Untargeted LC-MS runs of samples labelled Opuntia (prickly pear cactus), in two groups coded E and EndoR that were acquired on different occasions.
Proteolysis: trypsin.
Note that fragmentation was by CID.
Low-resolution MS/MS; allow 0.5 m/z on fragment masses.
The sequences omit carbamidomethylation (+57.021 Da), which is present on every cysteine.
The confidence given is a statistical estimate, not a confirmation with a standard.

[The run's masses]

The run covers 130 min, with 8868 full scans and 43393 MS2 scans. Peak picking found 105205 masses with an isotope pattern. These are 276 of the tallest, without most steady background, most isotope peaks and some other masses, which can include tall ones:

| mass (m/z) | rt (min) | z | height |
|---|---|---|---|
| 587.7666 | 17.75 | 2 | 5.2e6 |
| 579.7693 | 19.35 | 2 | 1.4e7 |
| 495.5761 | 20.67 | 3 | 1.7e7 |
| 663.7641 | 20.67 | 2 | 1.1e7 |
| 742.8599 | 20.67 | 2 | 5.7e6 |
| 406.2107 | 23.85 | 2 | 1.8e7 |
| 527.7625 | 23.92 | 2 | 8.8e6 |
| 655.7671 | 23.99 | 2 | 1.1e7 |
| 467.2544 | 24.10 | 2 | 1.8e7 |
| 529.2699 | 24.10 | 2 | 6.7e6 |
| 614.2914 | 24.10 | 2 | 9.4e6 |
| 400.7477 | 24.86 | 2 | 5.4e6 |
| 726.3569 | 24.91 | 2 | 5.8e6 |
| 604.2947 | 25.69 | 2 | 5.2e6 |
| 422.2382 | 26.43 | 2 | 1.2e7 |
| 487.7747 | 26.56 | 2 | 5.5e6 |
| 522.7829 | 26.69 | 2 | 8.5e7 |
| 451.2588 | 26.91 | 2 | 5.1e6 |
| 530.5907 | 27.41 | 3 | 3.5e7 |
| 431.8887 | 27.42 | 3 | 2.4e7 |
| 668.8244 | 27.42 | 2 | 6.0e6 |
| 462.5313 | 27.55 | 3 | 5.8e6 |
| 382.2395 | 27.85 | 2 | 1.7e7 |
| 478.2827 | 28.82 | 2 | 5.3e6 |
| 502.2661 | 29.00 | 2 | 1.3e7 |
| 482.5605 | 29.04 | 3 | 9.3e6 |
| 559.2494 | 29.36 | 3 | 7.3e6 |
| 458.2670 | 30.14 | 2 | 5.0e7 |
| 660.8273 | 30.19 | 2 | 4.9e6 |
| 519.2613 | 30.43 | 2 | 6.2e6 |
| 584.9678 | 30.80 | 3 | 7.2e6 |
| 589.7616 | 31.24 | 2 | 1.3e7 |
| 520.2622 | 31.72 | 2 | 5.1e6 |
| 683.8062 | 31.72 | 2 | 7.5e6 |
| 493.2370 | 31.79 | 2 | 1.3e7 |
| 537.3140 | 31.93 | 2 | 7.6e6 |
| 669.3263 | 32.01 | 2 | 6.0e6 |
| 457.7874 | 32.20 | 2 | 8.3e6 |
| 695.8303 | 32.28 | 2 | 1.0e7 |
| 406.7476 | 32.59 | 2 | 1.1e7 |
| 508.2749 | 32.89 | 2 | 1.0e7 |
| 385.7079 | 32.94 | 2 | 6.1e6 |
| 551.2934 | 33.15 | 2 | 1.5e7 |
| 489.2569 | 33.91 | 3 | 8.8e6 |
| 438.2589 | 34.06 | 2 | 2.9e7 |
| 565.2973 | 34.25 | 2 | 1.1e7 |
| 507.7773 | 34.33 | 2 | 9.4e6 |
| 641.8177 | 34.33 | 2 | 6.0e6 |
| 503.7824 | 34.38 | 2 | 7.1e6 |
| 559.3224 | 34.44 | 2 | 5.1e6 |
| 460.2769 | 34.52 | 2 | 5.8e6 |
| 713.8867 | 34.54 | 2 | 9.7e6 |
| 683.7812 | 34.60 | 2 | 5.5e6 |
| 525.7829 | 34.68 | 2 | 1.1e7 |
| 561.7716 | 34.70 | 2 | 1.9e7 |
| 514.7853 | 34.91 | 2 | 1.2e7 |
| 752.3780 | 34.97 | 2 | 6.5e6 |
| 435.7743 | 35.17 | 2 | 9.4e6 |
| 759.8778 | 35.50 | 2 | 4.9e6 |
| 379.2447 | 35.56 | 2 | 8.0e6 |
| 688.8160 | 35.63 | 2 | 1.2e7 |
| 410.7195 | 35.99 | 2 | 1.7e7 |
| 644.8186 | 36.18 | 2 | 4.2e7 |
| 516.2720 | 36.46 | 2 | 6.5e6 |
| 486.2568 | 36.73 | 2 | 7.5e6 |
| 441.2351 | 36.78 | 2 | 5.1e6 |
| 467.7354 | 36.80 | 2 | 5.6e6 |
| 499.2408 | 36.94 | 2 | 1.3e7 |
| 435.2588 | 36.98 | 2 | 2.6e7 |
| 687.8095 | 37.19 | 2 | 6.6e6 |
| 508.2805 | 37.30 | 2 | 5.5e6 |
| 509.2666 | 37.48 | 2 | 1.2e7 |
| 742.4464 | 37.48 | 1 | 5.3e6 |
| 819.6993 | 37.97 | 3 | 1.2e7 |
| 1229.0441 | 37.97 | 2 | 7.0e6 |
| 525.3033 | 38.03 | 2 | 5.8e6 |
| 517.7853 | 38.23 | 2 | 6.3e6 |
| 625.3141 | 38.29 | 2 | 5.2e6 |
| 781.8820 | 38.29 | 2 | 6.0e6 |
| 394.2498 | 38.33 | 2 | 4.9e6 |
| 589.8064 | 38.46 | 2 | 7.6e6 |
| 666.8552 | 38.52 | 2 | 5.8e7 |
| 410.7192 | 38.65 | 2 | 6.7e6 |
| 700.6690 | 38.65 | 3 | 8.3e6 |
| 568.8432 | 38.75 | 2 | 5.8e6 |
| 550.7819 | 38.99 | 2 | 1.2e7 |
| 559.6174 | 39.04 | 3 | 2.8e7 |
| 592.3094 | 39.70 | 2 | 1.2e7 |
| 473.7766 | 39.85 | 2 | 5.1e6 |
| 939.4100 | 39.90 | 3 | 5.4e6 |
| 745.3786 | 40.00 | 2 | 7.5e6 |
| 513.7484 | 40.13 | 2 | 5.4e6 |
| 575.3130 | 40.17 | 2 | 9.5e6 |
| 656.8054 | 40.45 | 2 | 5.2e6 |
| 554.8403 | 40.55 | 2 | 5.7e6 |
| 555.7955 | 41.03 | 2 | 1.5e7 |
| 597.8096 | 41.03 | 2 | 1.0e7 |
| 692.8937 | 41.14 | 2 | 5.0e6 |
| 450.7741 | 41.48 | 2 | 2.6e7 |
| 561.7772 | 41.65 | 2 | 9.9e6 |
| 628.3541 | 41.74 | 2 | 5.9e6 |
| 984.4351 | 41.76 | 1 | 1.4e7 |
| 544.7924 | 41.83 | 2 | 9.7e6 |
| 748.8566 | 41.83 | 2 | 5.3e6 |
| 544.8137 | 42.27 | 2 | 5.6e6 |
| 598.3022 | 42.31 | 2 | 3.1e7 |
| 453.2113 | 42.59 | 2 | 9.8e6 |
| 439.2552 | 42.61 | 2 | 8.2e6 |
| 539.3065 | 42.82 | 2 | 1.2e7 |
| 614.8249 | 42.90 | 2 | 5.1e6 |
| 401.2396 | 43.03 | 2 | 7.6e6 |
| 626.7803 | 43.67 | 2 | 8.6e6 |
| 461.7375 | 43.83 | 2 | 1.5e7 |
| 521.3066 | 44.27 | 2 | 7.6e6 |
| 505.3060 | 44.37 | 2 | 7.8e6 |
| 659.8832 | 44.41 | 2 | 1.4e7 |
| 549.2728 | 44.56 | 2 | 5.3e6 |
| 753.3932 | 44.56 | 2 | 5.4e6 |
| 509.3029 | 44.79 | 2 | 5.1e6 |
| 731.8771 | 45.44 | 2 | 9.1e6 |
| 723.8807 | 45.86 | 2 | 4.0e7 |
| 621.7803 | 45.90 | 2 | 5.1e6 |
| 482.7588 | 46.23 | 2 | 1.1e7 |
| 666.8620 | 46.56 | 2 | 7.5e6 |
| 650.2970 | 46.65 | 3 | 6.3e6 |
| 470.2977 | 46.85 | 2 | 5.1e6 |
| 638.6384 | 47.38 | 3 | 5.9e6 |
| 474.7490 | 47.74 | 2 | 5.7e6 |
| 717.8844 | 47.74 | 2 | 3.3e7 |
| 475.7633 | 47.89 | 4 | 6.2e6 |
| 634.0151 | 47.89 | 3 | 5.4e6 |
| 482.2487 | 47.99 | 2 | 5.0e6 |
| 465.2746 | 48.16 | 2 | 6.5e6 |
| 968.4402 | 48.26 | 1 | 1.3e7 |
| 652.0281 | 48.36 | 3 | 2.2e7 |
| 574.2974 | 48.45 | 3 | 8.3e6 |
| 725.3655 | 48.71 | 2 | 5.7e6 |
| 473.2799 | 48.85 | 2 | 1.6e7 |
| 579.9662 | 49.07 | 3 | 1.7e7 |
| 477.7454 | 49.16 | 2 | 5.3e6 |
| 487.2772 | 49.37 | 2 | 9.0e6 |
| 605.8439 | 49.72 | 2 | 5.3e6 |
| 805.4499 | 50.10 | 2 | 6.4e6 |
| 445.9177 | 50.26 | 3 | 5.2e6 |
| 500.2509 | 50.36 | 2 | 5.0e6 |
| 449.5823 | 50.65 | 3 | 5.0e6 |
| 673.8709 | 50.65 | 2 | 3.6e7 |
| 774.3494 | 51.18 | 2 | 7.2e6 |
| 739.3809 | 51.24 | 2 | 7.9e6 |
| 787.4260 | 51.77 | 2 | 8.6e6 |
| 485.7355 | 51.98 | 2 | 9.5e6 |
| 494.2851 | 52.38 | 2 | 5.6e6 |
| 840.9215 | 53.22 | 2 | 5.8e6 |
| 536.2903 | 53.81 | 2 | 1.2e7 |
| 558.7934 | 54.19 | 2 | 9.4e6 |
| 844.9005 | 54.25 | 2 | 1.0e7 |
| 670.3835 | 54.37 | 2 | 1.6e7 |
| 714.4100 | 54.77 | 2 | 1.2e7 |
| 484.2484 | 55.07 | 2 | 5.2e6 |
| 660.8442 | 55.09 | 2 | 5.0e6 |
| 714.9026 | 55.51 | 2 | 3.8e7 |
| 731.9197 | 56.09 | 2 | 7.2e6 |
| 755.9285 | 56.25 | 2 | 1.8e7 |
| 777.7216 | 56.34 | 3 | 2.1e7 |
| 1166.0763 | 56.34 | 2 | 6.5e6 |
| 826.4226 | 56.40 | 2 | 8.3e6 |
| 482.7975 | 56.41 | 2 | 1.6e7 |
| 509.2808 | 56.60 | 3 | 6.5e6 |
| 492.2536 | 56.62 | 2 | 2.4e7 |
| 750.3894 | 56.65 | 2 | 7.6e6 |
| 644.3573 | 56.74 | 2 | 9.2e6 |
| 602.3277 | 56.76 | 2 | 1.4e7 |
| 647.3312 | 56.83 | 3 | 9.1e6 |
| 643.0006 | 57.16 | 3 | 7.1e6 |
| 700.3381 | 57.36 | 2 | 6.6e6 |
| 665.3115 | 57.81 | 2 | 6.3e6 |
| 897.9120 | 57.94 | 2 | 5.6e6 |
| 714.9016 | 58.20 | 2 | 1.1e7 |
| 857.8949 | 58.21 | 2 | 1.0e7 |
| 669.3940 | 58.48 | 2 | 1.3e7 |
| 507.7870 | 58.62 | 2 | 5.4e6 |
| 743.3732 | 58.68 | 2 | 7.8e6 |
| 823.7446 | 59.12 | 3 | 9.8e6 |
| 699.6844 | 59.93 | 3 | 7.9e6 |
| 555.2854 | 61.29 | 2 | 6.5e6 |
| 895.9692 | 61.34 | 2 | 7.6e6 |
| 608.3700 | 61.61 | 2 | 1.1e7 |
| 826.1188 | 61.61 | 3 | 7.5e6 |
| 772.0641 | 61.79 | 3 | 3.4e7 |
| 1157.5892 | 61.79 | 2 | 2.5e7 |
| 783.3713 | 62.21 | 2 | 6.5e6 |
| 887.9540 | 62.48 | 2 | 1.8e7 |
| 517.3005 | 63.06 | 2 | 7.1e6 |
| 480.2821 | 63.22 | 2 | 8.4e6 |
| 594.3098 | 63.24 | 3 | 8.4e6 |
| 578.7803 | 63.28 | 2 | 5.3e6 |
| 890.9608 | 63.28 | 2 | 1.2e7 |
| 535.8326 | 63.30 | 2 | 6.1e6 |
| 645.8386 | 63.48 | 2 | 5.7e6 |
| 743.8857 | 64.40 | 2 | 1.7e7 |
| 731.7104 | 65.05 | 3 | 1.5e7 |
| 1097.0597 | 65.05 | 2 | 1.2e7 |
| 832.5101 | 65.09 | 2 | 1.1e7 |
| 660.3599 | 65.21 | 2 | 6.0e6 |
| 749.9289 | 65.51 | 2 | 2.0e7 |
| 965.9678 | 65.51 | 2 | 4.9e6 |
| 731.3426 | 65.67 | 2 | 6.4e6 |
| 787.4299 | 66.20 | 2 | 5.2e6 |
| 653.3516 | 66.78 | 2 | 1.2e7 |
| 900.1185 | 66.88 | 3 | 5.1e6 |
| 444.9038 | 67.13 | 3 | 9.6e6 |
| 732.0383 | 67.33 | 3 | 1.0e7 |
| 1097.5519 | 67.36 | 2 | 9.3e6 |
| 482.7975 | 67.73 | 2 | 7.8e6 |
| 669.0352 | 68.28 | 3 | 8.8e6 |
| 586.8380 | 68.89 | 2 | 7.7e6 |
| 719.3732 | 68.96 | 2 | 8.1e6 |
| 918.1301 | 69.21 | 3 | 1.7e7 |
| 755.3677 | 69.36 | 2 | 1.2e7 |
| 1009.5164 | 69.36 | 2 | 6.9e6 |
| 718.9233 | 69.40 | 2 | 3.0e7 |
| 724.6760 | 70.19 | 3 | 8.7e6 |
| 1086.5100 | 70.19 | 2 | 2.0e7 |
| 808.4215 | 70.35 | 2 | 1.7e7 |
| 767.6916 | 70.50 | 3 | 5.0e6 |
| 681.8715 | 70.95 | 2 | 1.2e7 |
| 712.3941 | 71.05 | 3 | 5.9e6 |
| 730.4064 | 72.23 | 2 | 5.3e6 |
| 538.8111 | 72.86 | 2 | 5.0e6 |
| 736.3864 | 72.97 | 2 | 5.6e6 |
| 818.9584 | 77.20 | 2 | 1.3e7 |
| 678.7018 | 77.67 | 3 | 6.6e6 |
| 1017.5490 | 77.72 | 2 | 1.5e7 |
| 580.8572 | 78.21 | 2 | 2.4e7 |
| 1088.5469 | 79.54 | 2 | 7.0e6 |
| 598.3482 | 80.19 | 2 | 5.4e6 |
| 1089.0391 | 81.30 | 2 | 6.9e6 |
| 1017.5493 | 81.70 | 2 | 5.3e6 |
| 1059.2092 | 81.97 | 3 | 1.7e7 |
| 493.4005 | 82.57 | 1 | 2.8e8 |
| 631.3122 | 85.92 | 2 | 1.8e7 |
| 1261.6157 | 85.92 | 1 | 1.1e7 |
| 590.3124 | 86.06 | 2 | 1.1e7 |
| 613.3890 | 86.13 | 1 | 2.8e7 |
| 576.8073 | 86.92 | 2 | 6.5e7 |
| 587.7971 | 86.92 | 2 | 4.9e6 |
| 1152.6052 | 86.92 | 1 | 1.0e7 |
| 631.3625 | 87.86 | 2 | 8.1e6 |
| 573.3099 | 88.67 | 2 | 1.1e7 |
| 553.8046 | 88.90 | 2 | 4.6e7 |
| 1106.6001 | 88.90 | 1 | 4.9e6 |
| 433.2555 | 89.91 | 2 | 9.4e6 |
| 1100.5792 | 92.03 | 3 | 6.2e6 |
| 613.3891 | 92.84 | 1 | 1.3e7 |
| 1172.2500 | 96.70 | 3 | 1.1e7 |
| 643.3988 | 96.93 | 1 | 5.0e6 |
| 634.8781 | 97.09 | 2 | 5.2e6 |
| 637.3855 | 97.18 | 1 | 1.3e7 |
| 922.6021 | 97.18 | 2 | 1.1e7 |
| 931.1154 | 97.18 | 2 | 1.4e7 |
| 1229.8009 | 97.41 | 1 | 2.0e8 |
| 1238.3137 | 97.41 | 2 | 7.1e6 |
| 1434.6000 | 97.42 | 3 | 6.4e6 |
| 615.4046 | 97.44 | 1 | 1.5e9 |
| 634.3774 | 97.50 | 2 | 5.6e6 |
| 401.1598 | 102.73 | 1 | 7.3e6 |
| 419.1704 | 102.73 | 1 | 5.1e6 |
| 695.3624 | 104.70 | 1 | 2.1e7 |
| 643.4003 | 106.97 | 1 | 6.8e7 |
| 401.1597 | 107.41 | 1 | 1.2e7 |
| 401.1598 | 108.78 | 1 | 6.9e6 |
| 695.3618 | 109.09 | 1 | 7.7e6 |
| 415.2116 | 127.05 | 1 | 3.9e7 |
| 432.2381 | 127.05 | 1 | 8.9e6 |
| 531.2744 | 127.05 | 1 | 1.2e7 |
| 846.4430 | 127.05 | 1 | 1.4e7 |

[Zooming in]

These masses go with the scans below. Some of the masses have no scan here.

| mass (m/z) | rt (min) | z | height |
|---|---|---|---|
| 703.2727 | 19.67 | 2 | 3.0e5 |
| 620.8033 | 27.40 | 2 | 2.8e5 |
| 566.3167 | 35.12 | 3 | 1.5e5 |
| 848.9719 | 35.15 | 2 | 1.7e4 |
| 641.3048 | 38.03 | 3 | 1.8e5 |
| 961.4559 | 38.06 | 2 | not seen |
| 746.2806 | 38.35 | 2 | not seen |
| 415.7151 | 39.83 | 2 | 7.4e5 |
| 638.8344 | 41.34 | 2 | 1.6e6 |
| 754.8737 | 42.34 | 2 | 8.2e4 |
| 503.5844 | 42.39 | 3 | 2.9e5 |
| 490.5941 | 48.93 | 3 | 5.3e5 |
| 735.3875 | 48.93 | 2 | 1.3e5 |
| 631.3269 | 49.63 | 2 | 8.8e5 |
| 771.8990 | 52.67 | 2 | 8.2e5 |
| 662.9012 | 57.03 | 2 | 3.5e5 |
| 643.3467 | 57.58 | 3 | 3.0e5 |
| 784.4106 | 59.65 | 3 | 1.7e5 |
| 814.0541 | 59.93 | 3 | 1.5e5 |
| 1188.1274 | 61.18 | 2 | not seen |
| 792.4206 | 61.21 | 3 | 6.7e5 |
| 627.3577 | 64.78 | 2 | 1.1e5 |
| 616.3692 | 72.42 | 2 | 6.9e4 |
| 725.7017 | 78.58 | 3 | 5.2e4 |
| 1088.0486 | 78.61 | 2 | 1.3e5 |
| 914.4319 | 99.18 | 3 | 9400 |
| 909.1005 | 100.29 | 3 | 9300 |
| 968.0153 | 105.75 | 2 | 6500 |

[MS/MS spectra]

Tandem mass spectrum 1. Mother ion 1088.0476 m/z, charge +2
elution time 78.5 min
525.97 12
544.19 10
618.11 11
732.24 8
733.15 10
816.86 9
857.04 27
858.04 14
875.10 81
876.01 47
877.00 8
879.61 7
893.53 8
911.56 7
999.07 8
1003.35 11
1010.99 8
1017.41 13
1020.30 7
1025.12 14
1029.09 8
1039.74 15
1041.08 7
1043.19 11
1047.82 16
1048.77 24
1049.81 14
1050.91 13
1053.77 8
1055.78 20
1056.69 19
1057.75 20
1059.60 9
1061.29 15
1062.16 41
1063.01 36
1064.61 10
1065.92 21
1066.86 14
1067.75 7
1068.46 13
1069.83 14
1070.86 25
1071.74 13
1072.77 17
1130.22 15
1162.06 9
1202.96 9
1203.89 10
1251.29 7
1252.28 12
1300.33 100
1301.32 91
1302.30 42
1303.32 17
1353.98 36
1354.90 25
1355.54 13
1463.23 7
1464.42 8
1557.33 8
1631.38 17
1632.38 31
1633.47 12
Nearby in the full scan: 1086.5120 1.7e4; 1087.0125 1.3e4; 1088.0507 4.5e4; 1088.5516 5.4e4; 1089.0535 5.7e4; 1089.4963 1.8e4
Putative peptide: GLGGSGDPAYPGGPLFNPLGFGK - 0.90
Annotated peaks: {"1300.33": "y(13)", "1301.32": "y(13) isotope", "875.10": "b(10)", "876.01": "b(10) isotope", "857.04": "b(10)-H2O", "1631.38": "y(16)", "858.04": "b(10)-H2O isotope", "525.97": "b(7)-H2O", "618.11": "y(6)", "544.19": "b(7)", "1059.60": "y(22)^2", "1557.33": "b(17)", "732.24": "y(7) or y(14)^2", "1029.09": "b(12)"}

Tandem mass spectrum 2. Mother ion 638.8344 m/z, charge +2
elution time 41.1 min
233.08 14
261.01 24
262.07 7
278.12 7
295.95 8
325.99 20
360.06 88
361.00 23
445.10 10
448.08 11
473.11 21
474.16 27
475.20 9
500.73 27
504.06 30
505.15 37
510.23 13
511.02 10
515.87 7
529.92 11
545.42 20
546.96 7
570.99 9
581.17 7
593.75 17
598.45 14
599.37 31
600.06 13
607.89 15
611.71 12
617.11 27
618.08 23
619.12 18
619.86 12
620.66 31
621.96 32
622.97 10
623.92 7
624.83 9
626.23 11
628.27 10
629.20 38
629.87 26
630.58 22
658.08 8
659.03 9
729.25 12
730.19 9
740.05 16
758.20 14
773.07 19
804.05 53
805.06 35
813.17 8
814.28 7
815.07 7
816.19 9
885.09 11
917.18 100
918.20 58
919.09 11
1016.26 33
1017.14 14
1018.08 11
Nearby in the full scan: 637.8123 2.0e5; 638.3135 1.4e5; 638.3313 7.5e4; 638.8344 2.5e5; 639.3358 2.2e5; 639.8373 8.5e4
Putative peptide: M[Oxidation]LVIGENPPYK - 0.98
Annotated peaks: {"917.18": "y(8)", "360.06": "b(3)", "918.20": "y(8) isotope", "804.05": "y(7)", "805.06": "y(7) isotope", "1016.26": "y(9)", "504.06": "y(4)", "629.87": "parent-H2O^2", "261.01": "b(2)", "361.00": "b(3) isotope", "473.11": "b(4)", "773.07": "b(7)", "1017.14": "y(9) isotope", "529.92": "b(5)", "445.10": "a(4)", "659.03": "b(6)"}

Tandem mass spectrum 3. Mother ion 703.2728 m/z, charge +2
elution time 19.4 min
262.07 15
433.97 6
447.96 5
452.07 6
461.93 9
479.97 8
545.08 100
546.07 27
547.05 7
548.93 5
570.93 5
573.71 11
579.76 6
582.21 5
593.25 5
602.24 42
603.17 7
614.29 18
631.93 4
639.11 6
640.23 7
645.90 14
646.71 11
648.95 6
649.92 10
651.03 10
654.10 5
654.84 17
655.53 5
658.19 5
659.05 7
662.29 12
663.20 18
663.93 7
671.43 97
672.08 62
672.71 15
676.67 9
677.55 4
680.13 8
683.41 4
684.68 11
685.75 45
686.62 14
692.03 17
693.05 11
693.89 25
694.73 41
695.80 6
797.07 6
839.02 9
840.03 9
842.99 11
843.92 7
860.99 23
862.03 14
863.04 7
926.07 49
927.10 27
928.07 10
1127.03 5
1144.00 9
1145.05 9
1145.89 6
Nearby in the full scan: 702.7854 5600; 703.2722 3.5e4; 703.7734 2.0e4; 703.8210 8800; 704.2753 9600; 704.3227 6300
Putative peptide: SDGGYSM[Oxidation]M[Oxidation]PGESR - 0.99
Annotated peaks: {"545.08": "y(5)", "926.07": "y(8)", "602.24": "y(11)^2", "927.10": "y(8) isotope", "546.07": "y(5) isotope", "693.89": "parent-H2O^2", "860.99": "b(8)", "692.03": "y(6)", "262.07": "y(2)", "862.03": "b(8) isotope", "573.71": "y(10)^2", "842.99": "b(8)-H2O", "461.93": "b(5)-H2O", "839.02": "y(7)", "1144.00": "b(11)", "479.97": "b(5)", "843.92": "b(8)-H2O isotope", "452.07": "a(5)", "447.96": "y(4)", "548.93": "b(6)-H2O"}

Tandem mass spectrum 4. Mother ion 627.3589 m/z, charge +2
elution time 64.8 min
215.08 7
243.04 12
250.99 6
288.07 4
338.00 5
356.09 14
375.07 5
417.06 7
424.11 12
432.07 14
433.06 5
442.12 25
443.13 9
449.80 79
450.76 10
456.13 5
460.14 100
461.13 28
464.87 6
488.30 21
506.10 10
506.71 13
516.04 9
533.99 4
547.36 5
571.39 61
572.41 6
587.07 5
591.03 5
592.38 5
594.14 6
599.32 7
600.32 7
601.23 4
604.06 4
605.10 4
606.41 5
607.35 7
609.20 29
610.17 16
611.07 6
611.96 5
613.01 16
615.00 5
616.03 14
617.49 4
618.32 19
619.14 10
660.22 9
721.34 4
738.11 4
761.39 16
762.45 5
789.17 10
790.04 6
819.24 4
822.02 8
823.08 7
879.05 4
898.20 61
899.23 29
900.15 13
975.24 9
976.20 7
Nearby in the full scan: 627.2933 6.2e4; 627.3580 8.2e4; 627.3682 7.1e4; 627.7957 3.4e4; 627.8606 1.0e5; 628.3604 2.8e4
Putative peptide: ELLPGDIVELR - 0.50
Annotated peaks: {"449.80": "y(8)^2", "898.20": "y(8)", "899.23": "y(8) isotope", "618.32": "parent-H2O^2", "356.09": "b(3)", "243.04": "b(2)", "516.04": "y(4)", "215.08": "a(2)", "417.06": "y(3)", "607.35": "b(6)-H2O", "338.00": "b(3)-H2O", "288.07": "y(2)", "819.24": "b(8)-H2O"}

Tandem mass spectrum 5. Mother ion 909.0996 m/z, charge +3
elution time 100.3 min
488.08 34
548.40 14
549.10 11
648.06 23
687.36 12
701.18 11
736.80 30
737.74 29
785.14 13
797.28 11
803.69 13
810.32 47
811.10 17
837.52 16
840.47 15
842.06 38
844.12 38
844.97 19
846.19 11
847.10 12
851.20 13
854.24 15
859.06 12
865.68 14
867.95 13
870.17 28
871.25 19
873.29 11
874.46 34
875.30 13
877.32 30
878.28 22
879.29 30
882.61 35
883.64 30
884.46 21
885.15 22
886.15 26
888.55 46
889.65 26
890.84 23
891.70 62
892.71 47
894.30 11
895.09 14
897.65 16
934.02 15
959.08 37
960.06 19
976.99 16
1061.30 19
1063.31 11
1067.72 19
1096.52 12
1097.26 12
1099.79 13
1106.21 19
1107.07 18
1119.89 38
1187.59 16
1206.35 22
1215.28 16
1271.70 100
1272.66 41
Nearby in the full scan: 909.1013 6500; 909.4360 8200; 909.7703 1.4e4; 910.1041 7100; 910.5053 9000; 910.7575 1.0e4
Putative peptide: TTEFNPENILIEAFFDPVCPDTR - 0.90
Annotated peaks: {"810.32": "b(14)^2", "1119.89": "b(19)^2", "844.12": "y(7)", "959.08": "y(8)", "488.08": "y(4)", "736.80": "b(13)^2", "648.06": "y(5)", "960.06": "y(8) isotope", "844.97": "y(7) isotope", "1106.21": "y(9)", "840.47": "y(14)^2", "701.18": "b(12)^2"}

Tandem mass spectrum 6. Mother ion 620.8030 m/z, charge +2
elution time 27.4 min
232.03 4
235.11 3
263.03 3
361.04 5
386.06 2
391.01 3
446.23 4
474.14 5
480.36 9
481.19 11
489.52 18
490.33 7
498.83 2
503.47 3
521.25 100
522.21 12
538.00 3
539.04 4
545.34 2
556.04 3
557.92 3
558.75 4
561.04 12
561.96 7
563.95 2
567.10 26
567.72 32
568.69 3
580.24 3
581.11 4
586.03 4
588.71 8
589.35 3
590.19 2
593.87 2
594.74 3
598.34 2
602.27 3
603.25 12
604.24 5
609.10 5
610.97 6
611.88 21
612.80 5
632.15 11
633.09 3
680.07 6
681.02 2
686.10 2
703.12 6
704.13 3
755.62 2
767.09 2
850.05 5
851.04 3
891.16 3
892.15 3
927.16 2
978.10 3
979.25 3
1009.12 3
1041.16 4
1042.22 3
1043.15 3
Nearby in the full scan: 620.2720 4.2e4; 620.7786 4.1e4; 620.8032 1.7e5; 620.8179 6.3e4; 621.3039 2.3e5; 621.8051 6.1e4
Putative peptide: YVQM[Oxidation]AASLEGR - 0.99
Annotated peaks: {"521.25": "b(4)-NH3", "611.88": "parent-H2O^2", "489.52": "y(9)^2", "522.21": "b(4)-NH3 isotope", "561.04": "y(5)", "632.15": "y(6)", "703.12": "y(7)", "680.07": "b(6)", "609.10": "b(5)", "361.04": "y(3)", "474.14": "y(4)", "232.03": "y(2)", "235.11": "a(2)", "633.09": "y(6) isotope", "391.01": "b(3)", "263.03": "b(2)", "704.13": "y(7) isotope", "538.00": "b(4)", "767.09": "b(7)", "681.02": "b(6) isotope"}

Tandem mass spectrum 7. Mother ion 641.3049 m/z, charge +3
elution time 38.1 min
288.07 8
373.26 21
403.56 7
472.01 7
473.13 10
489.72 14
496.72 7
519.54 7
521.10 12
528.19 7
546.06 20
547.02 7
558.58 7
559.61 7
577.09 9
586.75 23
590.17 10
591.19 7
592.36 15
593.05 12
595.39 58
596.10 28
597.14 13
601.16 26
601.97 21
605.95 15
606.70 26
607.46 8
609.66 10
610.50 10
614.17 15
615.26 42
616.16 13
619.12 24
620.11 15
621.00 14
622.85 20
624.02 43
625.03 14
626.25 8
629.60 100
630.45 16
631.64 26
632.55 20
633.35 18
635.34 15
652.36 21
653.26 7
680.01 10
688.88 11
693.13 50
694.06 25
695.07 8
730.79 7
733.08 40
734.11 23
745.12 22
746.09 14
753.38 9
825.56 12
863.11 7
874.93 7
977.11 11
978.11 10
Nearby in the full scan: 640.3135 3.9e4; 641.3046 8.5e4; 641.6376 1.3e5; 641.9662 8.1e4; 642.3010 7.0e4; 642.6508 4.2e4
Putative peptide: KTM[Oxidation]EINPDNGIM[Oxidation]EELR - 0.99
Annotated peaks: {"595.39": "y(10)^2", "693.13": "y(5)", "615.26": "b(11)^2", "733.08": "b(6)", "601.16": "b(5)-H2O", "694.06": "y(5) isotope", "619.12": "b(5)", "734.11": "b(6) isotope", "652.36": "y(11)^2", "546.06": "y(4)", "635.34": "parent-H2O^3", "688.88": "b(12)^2", "977.11": "y(8)", "473.13": "b(8)^2", "753.38": "b(13)^2", "288.07": "y(2)", "863.11": "y(7)", "528.19": "y(4)-H2O", "558.58": "b(10)^2", "547.02": "y(4) isotope", "403.56": "y(6)^2"}

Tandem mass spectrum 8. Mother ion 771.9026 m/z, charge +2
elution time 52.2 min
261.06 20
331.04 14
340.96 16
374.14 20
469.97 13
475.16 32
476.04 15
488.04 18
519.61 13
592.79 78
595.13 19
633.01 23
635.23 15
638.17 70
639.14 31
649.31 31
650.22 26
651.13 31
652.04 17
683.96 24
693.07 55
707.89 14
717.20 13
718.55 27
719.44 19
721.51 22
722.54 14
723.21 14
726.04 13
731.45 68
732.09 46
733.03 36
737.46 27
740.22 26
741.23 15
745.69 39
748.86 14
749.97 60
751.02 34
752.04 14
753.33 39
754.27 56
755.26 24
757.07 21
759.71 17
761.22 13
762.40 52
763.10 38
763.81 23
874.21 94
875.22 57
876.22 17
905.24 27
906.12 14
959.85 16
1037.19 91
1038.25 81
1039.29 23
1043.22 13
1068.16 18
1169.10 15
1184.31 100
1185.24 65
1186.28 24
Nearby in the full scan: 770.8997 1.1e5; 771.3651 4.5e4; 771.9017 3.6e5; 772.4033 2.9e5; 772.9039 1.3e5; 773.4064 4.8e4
Putative peptide: TGSIFYVHYTLGGK - 0.99
Annotated peaks: {"1184.31": "y(10)", "874.21": "y(8)", "1037.19": "y(9)", "592.79": "y(10)^2", "638.17": "y(6)", "1185.24": "y(10) isotope", "875.22": "y(8) isotope", "693.07": "y(12)^2", "763.10": "parent-H2O^2", "475.16": "y(5)", "649.31": "y(11)^2", "651.13": "b(6)-H2O", "639.14": "y(6) isotope", "905.24": "b(8)", "721.51": "y(13)^2", "261.06": "y(3)", "374.14": "y(4)", "1068.16": "b(9)", "488.04": "b(5)-H2O", "652.04": "b(6)-H2O isotope", "340.96": "b(4)-H2O", "331.04": "a(4)", "906.12": "b(8) isotope"}

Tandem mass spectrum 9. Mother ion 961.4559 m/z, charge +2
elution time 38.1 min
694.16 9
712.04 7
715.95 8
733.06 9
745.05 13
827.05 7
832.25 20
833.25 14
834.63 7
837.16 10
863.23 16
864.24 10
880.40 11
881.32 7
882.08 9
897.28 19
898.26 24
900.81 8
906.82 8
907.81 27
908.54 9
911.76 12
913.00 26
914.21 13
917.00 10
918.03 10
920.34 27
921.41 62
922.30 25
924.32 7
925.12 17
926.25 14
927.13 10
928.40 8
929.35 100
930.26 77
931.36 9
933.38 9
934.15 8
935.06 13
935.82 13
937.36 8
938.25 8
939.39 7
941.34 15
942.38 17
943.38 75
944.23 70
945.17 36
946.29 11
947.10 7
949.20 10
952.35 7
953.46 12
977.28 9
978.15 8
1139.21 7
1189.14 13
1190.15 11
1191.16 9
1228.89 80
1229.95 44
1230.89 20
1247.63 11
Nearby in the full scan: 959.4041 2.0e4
Same neutral mass as scan 7, at another charge and at about the same time. The peaks in common include scan 7's b(6), y(7) and y(8).
Putative peptide: KTM[Oxidation]EINPDNGIM[Oxidation]EELR - 0.90
Annotated peaks: {"863.23": "y(7)", "864.24": "y(7) isotope", "733.06": "b(6)", "977.28": "y(8)", "928.40": "b(8)-NH3", "952.35": "parent-H2O^2"}

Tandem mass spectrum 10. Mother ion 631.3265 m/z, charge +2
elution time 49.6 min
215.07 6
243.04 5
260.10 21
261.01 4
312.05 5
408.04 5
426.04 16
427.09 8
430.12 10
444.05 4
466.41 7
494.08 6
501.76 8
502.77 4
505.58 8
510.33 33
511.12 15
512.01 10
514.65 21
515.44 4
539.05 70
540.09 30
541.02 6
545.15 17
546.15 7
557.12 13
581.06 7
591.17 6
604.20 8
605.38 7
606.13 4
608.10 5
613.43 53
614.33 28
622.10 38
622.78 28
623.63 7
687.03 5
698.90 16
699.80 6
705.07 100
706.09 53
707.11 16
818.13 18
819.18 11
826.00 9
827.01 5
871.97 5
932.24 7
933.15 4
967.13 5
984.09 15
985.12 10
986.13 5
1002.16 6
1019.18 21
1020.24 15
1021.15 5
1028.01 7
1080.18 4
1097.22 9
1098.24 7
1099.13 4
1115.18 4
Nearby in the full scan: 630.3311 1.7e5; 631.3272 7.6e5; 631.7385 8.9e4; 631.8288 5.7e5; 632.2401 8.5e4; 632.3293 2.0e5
Putative peptide: ELSNICDGILK - 0.99
Annotated peaks: {"705.07": "y(6)", "539.05": "b(5)-H2O", "706.09": "y(6) isotope", "622.10": "parent-H2O^2", "510.33": "y(9)^2", "260.10": "y(2)", "1019.18": "y(9)", "818.13": "y(7)", "545.15": "y(5)", "426.04": "b(4)-H2O", "1020.24": "y(9) isotope", "557.12": "b(5)", "819.18": "y(7) isotope", "430.12": "y(4)", "1097.22": "b(10)-H2O", "546.15": "y(5) isotope", "932.24": "y(8)", "215.07": "a(2)", "312.05": "b(3)-H2O", "933.15": "y(8) isotope", "444.05": "b(4)"}

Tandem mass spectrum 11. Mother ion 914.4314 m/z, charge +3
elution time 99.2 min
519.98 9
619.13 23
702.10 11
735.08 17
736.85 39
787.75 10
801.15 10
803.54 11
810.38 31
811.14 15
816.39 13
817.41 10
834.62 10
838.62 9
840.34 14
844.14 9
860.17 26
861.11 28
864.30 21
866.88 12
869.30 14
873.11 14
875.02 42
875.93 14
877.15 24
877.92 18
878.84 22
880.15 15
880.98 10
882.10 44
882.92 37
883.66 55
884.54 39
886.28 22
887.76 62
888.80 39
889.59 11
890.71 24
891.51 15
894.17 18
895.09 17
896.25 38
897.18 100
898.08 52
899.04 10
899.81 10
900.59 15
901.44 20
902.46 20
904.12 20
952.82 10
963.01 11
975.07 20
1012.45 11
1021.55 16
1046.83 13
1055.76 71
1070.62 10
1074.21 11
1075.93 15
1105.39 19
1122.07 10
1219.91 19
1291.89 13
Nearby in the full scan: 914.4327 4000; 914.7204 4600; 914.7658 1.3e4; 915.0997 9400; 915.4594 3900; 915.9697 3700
Putative peptide: TTEFNPENILIEAFFDPVCP[Oxidation]DTR - 0.20; alternatively TTEFNPENILIEAFFDP[Oxidation]VCPDTR - 0.20
Annotated peaks, assuming the first: {"883.66": "b(15)^2", "875.02": "b(15)-H2O^2", "736.85": "b(13)^2", "810.38": "b(14)^2"}

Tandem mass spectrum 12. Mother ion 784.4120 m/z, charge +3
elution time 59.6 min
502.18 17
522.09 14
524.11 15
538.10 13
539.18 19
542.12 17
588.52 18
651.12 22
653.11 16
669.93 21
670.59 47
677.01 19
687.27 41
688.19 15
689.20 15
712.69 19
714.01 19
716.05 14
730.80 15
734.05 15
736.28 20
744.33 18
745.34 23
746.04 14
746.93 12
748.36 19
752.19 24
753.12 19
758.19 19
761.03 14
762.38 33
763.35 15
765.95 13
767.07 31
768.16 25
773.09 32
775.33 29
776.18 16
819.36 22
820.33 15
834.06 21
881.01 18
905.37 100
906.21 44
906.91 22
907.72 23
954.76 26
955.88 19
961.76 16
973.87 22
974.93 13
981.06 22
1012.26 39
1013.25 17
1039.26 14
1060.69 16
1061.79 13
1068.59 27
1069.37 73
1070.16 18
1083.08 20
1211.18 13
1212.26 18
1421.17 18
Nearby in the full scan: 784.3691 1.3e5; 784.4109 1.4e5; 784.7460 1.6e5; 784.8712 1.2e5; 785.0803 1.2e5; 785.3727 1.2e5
Putative peptide: ITLDVPSEHIALSNM[Oxidation]PVIEEK - 0.90
Annotated peaks: {"905.37": "y(16)^2", "1069.37": "y(19)^2", "1012.26": "y(18)^2", "819.36": "b(15)^2", "973.87": "b(18)^2", "588.52": "y(10)^2", "542.12": "b(5)", "689.20": "b(13)^2", "746.04": "b(14)^2"}

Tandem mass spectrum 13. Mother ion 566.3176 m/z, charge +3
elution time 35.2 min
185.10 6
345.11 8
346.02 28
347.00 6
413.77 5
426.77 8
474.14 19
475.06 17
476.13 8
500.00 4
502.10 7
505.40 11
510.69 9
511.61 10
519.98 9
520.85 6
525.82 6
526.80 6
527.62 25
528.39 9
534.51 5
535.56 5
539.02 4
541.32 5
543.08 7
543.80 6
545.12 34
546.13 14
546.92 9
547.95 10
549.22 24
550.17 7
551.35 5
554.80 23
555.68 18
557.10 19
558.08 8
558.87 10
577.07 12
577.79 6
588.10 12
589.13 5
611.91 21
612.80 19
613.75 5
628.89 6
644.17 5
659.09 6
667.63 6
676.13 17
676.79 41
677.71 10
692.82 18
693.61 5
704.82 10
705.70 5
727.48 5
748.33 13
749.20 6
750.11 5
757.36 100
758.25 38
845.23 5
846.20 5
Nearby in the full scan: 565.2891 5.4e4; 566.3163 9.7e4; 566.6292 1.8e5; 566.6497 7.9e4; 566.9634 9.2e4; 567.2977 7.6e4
Putative peptide: KALTNQPVSVAIEGGGR - 0.99
Annotated peaks: {"676.79": "b(13)^2", "346.02": "y(4)", "611.91": "b(12)^2", "692.82": "y(14)^2", "588.10": "y(6)", "704.82": "b(14)^2", "519.98": "b(10)^2", "510.69": "b(10)-H2O^2", "426.77": "b(8)^2", "659.09": "y(7)", "589.13": "y(6) isotope", "845.23": "y(9)"}

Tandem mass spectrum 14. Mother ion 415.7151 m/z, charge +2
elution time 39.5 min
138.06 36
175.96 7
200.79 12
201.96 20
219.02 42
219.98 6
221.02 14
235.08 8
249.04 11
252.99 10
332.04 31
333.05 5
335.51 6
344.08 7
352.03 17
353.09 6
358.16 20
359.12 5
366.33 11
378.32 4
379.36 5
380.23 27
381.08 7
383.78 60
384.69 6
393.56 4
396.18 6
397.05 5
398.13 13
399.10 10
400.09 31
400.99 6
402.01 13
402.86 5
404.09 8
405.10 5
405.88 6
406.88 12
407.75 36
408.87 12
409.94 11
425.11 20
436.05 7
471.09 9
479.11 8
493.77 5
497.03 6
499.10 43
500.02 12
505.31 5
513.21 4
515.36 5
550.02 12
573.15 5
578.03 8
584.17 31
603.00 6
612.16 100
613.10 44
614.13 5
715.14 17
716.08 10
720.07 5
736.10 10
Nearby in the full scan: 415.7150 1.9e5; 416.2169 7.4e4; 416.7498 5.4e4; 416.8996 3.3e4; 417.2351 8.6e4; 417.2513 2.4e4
Putative peptide: AM[Oxidation]LFVHP - 0.99
Annotated peaks: {"612.16": "y(5)", "613.10": "y(5) isotope", "499.10": "y(4)", "219.02": "b(2)", "332.04": "b(3)", "380.23": "y(6)^2", "358.16": "b(6)^2", "352.03": "y(3)", "715.14": "b(6)", "500.02": "y(4) isotope", "716.08": "b(6) isotope", "252.99": "y(2)", "479.11": "b(4)", "353.09": "y(3) isotope"}

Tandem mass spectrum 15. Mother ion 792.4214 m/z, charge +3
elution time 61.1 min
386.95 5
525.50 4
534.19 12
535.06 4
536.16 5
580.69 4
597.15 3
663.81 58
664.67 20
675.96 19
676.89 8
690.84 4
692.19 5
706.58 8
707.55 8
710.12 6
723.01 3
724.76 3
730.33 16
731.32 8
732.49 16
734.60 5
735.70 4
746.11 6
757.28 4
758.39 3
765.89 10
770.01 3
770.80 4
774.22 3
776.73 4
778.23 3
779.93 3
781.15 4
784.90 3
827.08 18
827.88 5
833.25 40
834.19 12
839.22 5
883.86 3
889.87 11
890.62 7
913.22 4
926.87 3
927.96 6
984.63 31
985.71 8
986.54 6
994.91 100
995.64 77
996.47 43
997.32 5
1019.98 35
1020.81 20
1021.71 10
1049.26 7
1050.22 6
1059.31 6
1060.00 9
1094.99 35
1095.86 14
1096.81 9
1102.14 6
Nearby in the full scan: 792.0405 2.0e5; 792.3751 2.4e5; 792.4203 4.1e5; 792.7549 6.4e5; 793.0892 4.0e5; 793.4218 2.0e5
Putative peptide: SVAEPLLSDLPSVPRPEEPQSK - 0.90
Annotated peaks: {"994.91": "y(18)^2", "663.81": "y(18)^3", "833.25": "y(15)^2", "1094.99": "y(20)^2", "675.96": "y(12)^2", "732.49": "y(13)^2", "534.19": "y(9)^2", "889.87": "y(16)^2", "1060.00": "y(19)^2"}

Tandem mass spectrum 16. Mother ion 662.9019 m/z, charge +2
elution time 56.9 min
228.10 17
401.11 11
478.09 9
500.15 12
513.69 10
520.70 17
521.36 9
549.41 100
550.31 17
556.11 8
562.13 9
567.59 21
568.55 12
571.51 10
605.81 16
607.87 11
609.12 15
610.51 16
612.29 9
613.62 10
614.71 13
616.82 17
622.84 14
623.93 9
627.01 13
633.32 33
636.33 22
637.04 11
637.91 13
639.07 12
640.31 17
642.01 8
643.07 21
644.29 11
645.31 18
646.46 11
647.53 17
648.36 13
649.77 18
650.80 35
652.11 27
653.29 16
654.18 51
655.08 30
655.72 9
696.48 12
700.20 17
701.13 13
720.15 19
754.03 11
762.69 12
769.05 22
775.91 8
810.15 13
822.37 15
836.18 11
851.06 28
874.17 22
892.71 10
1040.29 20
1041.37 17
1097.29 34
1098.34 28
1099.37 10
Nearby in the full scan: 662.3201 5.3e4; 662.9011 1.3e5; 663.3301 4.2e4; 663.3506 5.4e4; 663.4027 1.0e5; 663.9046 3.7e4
Putative peptide: NIGPSGVTVVIIR - 0.99
Annotated peaks: {"549.41": "y(11)^2", "1097.29": "y(11)", "1098.34": "y(11) isotope", "1040.29": "y(10)", "700.20": "y(6)", "520.70": "y(10)^2", "1041.37": "y(10) isotope", "605.81": "y(12)^2", "500.15": "y(4)", "401.11": "y(3)"}

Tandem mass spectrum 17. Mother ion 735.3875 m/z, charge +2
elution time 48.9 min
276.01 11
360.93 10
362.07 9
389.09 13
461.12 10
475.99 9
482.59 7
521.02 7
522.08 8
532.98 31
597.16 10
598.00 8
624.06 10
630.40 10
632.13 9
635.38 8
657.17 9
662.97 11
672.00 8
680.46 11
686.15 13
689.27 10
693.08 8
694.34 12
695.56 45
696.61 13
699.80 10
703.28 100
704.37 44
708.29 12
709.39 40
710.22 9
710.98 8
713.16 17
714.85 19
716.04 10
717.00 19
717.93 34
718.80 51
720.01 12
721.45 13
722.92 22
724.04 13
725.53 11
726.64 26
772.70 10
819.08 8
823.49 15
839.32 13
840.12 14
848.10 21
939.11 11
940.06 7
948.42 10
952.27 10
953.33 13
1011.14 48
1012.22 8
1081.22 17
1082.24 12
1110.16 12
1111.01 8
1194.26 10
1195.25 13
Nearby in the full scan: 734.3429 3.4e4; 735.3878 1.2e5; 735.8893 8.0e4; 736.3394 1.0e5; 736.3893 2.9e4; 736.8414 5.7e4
Putative peptide: M[Oxidation]QLEIELHALEK - 0.75; alternatively M[Oxidation]QLEIEIHALEK - 0.10
Annotated peaks, assuming the first: {"389.09": "b(3) or y(3)", "839.32": "y(7)", "276.01": "b(2) or y(2)", "597.16": "y(5)"}

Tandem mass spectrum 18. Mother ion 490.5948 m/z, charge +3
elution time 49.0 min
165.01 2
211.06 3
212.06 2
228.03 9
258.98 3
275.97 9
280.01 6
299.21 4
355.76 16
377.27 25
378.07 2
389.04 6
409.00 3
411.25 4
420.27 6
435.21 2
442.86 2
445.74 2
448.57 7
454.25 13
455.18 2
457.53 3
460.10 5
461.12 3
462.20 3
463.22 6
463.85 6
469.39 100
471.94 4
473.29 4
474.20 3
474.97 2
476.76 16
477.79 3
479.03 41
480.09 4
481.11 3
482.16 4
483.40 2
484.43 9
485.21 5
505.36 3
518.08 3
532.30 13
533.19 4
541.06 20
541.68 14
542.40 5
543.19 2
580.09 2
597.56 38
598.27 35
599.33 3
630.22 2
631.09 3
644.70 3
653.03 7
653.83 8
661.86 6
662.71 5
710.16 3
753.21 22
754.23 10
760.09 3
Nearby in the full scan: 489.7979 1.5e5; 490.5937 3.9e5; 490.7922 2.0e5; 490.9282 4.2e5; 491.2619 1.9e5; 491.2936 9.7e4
Putative peptide: M[Oxidation]QLEIELHALEK - 0.85; alternatively M[Oxidation]QLEIEIHALEK - 0.15
Annotated peaks, assuming the first: {"597.56": "b(10)^2 or y(10)^2", "541.06": "b(9)^2 or y(9)^2", "355.76": "y(6)^2", "476.76": "y(8)^2", "532.30": "b(9)-H2O^2 or y(9)-H2O^2", "484.43": "parent-H2O^3", "275.97": "y(2) or b(2)", "460.10": "y(4)", "518.08": "b(4)", "631.09": "b(5)", "760.09": "b(6)"}

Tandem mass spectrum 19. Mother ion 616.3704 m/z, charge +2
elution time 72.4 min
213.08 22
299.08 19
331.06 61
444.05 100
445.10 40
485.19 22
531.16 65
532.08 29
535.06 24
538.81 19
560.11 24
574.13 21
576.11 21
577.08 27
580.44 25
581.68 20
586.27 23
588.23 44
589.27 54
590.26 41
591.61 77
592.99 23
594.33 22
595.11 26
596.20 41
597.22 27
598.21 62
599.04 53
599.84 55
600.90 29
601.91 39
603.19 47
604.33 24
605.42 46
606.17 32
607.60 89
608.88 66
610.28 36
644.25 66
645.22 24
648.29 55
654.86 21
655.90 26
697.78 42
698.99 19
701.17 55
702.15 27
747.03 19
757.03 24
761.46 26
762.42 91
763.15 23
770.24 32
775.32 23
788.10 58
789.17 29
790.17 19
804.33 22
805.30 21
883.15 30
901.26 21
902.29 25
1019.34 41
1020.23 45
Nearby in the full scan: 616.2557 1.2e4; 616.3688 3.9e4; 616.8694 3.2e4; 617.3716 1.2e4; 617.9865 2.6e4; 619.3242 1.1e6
Putative peptide: VLDFLISLPSK - 0.50; alternatively VIDFLISLPSK - 0.50
Annotated peaks, assuming the first: {"444.05": "y(4)", "607.60": "parent-H2O^2", "644.25": "y(6)", "531.16": "y(5)", "331.06": "y(3)", "788.10": "b(7)", "701.17": "b(6)", "588.23": "b(5)", "1019.34": "y(9)", "445.10": "y(4) isotope", "789.17": "b(7) isotope", "532.08": "y(5) isotope", "702.15": "b(6) isotope", "645.22": "y(6) isotope", "213.08": "b(2)", "901.26": "b(8)"}

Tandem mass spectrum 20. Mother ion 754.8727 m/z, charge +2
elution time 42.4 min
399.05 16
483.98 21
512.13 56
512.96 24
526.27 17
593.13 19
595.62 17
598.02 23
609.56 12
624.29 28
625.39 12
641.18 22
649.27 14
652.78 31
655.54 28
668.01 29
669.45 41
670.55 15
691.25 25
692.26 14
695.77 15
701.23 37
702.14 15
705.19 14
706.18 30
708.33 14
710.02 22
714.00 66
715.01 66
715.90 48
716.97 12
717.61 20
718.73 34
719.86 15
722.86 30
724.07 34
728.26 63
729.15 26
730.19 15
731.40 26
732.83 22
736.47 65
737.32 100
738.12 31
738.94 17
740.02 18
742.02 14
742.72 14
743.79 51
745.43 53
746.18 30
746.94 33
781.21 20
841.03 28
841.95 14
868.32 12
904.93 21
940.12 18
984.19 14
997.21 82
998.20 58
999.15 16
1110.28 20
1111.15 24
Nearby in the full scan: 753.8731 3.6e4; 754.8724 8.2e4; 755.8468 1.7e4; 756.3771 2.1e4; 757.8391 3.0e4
Putative peptide: GFGHIGVTVDDTYK - 0.99
Annotated peaks: {"997.21": "y(9)", "998.20": "y(9) isotope", "512.13": "b(5)", "745.43": "parent-H2O^2", "652.78": "y(12)^2", "668.01": "b(7)", "841.03": "y(7)", "624.29": "y(11)^2", "512.96": "b(5) isotope", "641.18": "y(5)", "483.98": "a(5)", "1110.28": "y(10)", "940.12": "y(8)", "740.02": "y(6)", "399.05": "b(4)", "841.95": "y(7) isotope", "868.32": "b(9)"}

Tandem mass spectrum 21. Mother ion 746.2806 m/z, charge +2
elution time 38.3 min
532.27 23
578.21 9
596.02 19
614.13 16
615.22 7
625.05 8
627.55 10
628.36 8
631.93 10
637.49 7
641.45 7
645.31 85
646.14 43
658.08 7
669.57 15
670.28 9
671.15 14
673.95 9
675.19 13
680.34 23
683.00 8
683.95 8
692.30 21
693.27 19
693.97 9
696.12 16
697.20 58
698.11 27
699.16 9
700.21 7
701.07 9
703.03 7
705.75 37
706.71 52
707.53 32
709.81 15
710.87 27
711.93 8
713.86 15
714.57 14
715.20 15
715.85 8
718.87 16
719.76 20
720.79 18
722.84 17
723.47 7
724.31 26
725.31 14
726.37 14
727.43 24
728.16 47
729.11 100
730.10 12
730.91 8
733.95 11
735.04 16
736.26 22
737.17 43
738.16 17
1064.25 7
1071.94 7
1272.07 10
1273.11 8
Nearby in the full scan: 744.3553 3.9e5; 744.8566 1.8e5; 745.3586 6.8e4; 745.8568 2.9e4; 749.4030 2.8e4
Putative peptide: no confident match

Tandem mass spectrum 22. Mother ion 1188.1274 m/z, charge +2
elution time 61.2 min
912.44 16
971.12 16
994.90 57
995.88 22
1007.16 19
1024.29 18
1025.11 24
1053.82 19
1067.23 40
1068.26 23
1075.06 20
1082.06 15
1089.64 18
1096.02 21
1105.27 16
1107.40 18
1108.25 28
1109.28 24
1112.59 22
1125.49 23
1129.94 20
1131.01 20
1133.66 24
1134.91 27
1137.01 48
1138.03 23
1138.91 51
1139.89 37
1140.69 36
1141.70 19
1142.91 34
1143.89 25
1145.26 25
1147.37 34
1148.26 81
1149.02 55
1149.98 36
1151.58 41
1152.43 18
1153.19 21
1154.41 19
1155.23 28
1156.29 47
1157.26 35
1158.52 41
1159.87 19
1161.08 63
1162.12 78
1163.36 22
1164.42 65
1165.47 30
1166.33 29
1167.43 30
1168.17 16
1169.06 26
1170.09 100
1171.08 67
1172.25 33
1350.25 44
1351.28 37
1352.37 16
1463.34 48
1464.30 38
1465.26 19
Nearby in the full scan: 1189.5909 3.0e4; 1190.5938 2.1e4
Putative peptide: SVAEPLLSDLPSVPRPEEPQSK - 0.90
Annotated peaks: {"994.90": "y(18)^2", "1463.34": "y(13)", "1350.25": "y(12)", "1067.23": "y(9)", "1464.30": "y(13) isotope", "1351.28": "y(12) isotope", "1025.11": "b(10)", "1068.26": "y(9) isotope", "1007.16": "b(10)-H2O"}

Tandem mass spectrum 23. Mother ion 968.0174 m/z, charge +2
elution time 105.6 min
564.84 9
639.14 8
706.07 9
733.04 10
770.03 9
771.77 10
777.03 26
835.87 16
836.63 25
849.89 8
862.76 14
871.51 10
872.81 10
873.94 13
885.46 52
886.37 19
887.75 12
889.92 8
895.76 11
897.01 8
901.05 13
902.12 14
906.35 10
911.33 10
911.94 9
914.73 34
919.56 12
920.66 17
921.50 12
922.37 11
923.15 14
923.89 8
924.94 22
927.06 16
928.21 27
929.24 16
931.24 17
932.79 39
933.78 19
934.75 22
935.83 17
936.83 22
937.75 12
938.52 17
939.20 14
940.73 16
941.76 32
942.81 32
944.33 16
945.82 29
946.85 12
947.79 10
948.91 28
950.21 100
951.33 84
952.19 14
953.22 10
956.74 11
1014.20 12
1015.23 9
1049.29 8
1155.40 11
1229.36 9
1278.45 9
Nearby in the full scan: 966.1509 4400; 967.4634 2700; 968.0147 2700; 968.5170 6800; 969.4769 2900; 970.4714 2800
Putative peptide: GILAGNIFDLGSAQLAEVF - 0.30
Annotated peaks: none

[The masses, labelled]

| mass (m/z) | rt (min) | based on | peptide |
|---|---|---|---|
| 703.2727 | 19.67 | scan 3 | SDGGYSM[Oxidation]M[Oxidation]PGESR |
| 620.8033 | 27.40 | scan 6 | YVQM[Oxidation]AASLEGR |
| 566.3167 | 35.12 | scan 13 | KALTNQPVSVAIEGGGR |
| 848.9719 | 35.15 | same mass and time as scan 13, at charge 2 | KALTNQPVSVAIEGGGR |
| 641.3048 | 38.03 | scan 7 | KTM[Oxidation]EINPDNGIM[Oxidation]EELR |
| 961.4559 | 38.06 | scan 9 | KTM[Oxidation]EINPDNGIM[Oxidation]EELR |
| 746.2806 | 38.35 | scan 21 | unknown |
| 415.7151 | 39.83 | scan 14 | AM[Oxidation]LFVHP |
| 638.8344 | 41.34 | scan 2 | M[Oxidation]LVIGENPPYK |
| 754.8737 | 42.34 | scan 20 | GFGHIGVTVDDTYK |
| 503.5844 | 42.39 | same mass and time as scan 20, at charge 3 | GFGHIGVTVDDTYK |
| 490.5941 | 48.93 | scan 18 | M[Oxidation]QLEIELHALEK |
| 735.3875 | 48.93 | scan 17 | M[Oxidation]QLEIELHALEK (I or L uncertain) |
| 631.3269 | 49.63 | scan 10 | ELSNICDGILK |
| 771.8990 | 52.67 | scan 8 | TGSIFYVHYTLGGK |
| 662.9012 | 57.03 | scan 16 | NIGPSGVTVVIIR |
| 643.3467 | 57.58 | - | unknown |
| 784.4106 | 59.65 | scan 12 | ITLDVPSEHIALSNM[Oxidation]PVIEEK |
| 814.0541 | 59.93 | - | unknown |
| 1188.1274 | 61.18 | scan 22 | SVAEPLLSDLPSVPRPEEPQSK |
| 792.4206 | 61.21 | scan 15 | SVAEPLLSDLPSVPRPEEPQSK |
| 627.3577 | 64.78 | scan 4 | ELLPGDIVELR (only a guess) |
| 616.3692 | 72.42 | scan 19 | VLDFLISLPSK (I or L uncertain) |
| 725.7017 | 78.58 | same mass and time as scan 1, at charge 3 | GLGGSGDPAYPGGPLFNPLGFGK |
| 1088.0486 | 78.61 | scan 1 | GLGGSGDPAYPGGPLFNPLGFGK |
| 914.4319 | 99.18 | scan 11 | TTEFNPENILIEAFFDPVCP[Oxidation]DTR (only a guess) |
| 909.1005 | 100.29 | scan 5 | TTEFNPENILIEAFFDPVCPDTR |
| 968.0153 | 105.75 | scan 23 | GILAGNIFDLGSAQLAEVF (only a guess) |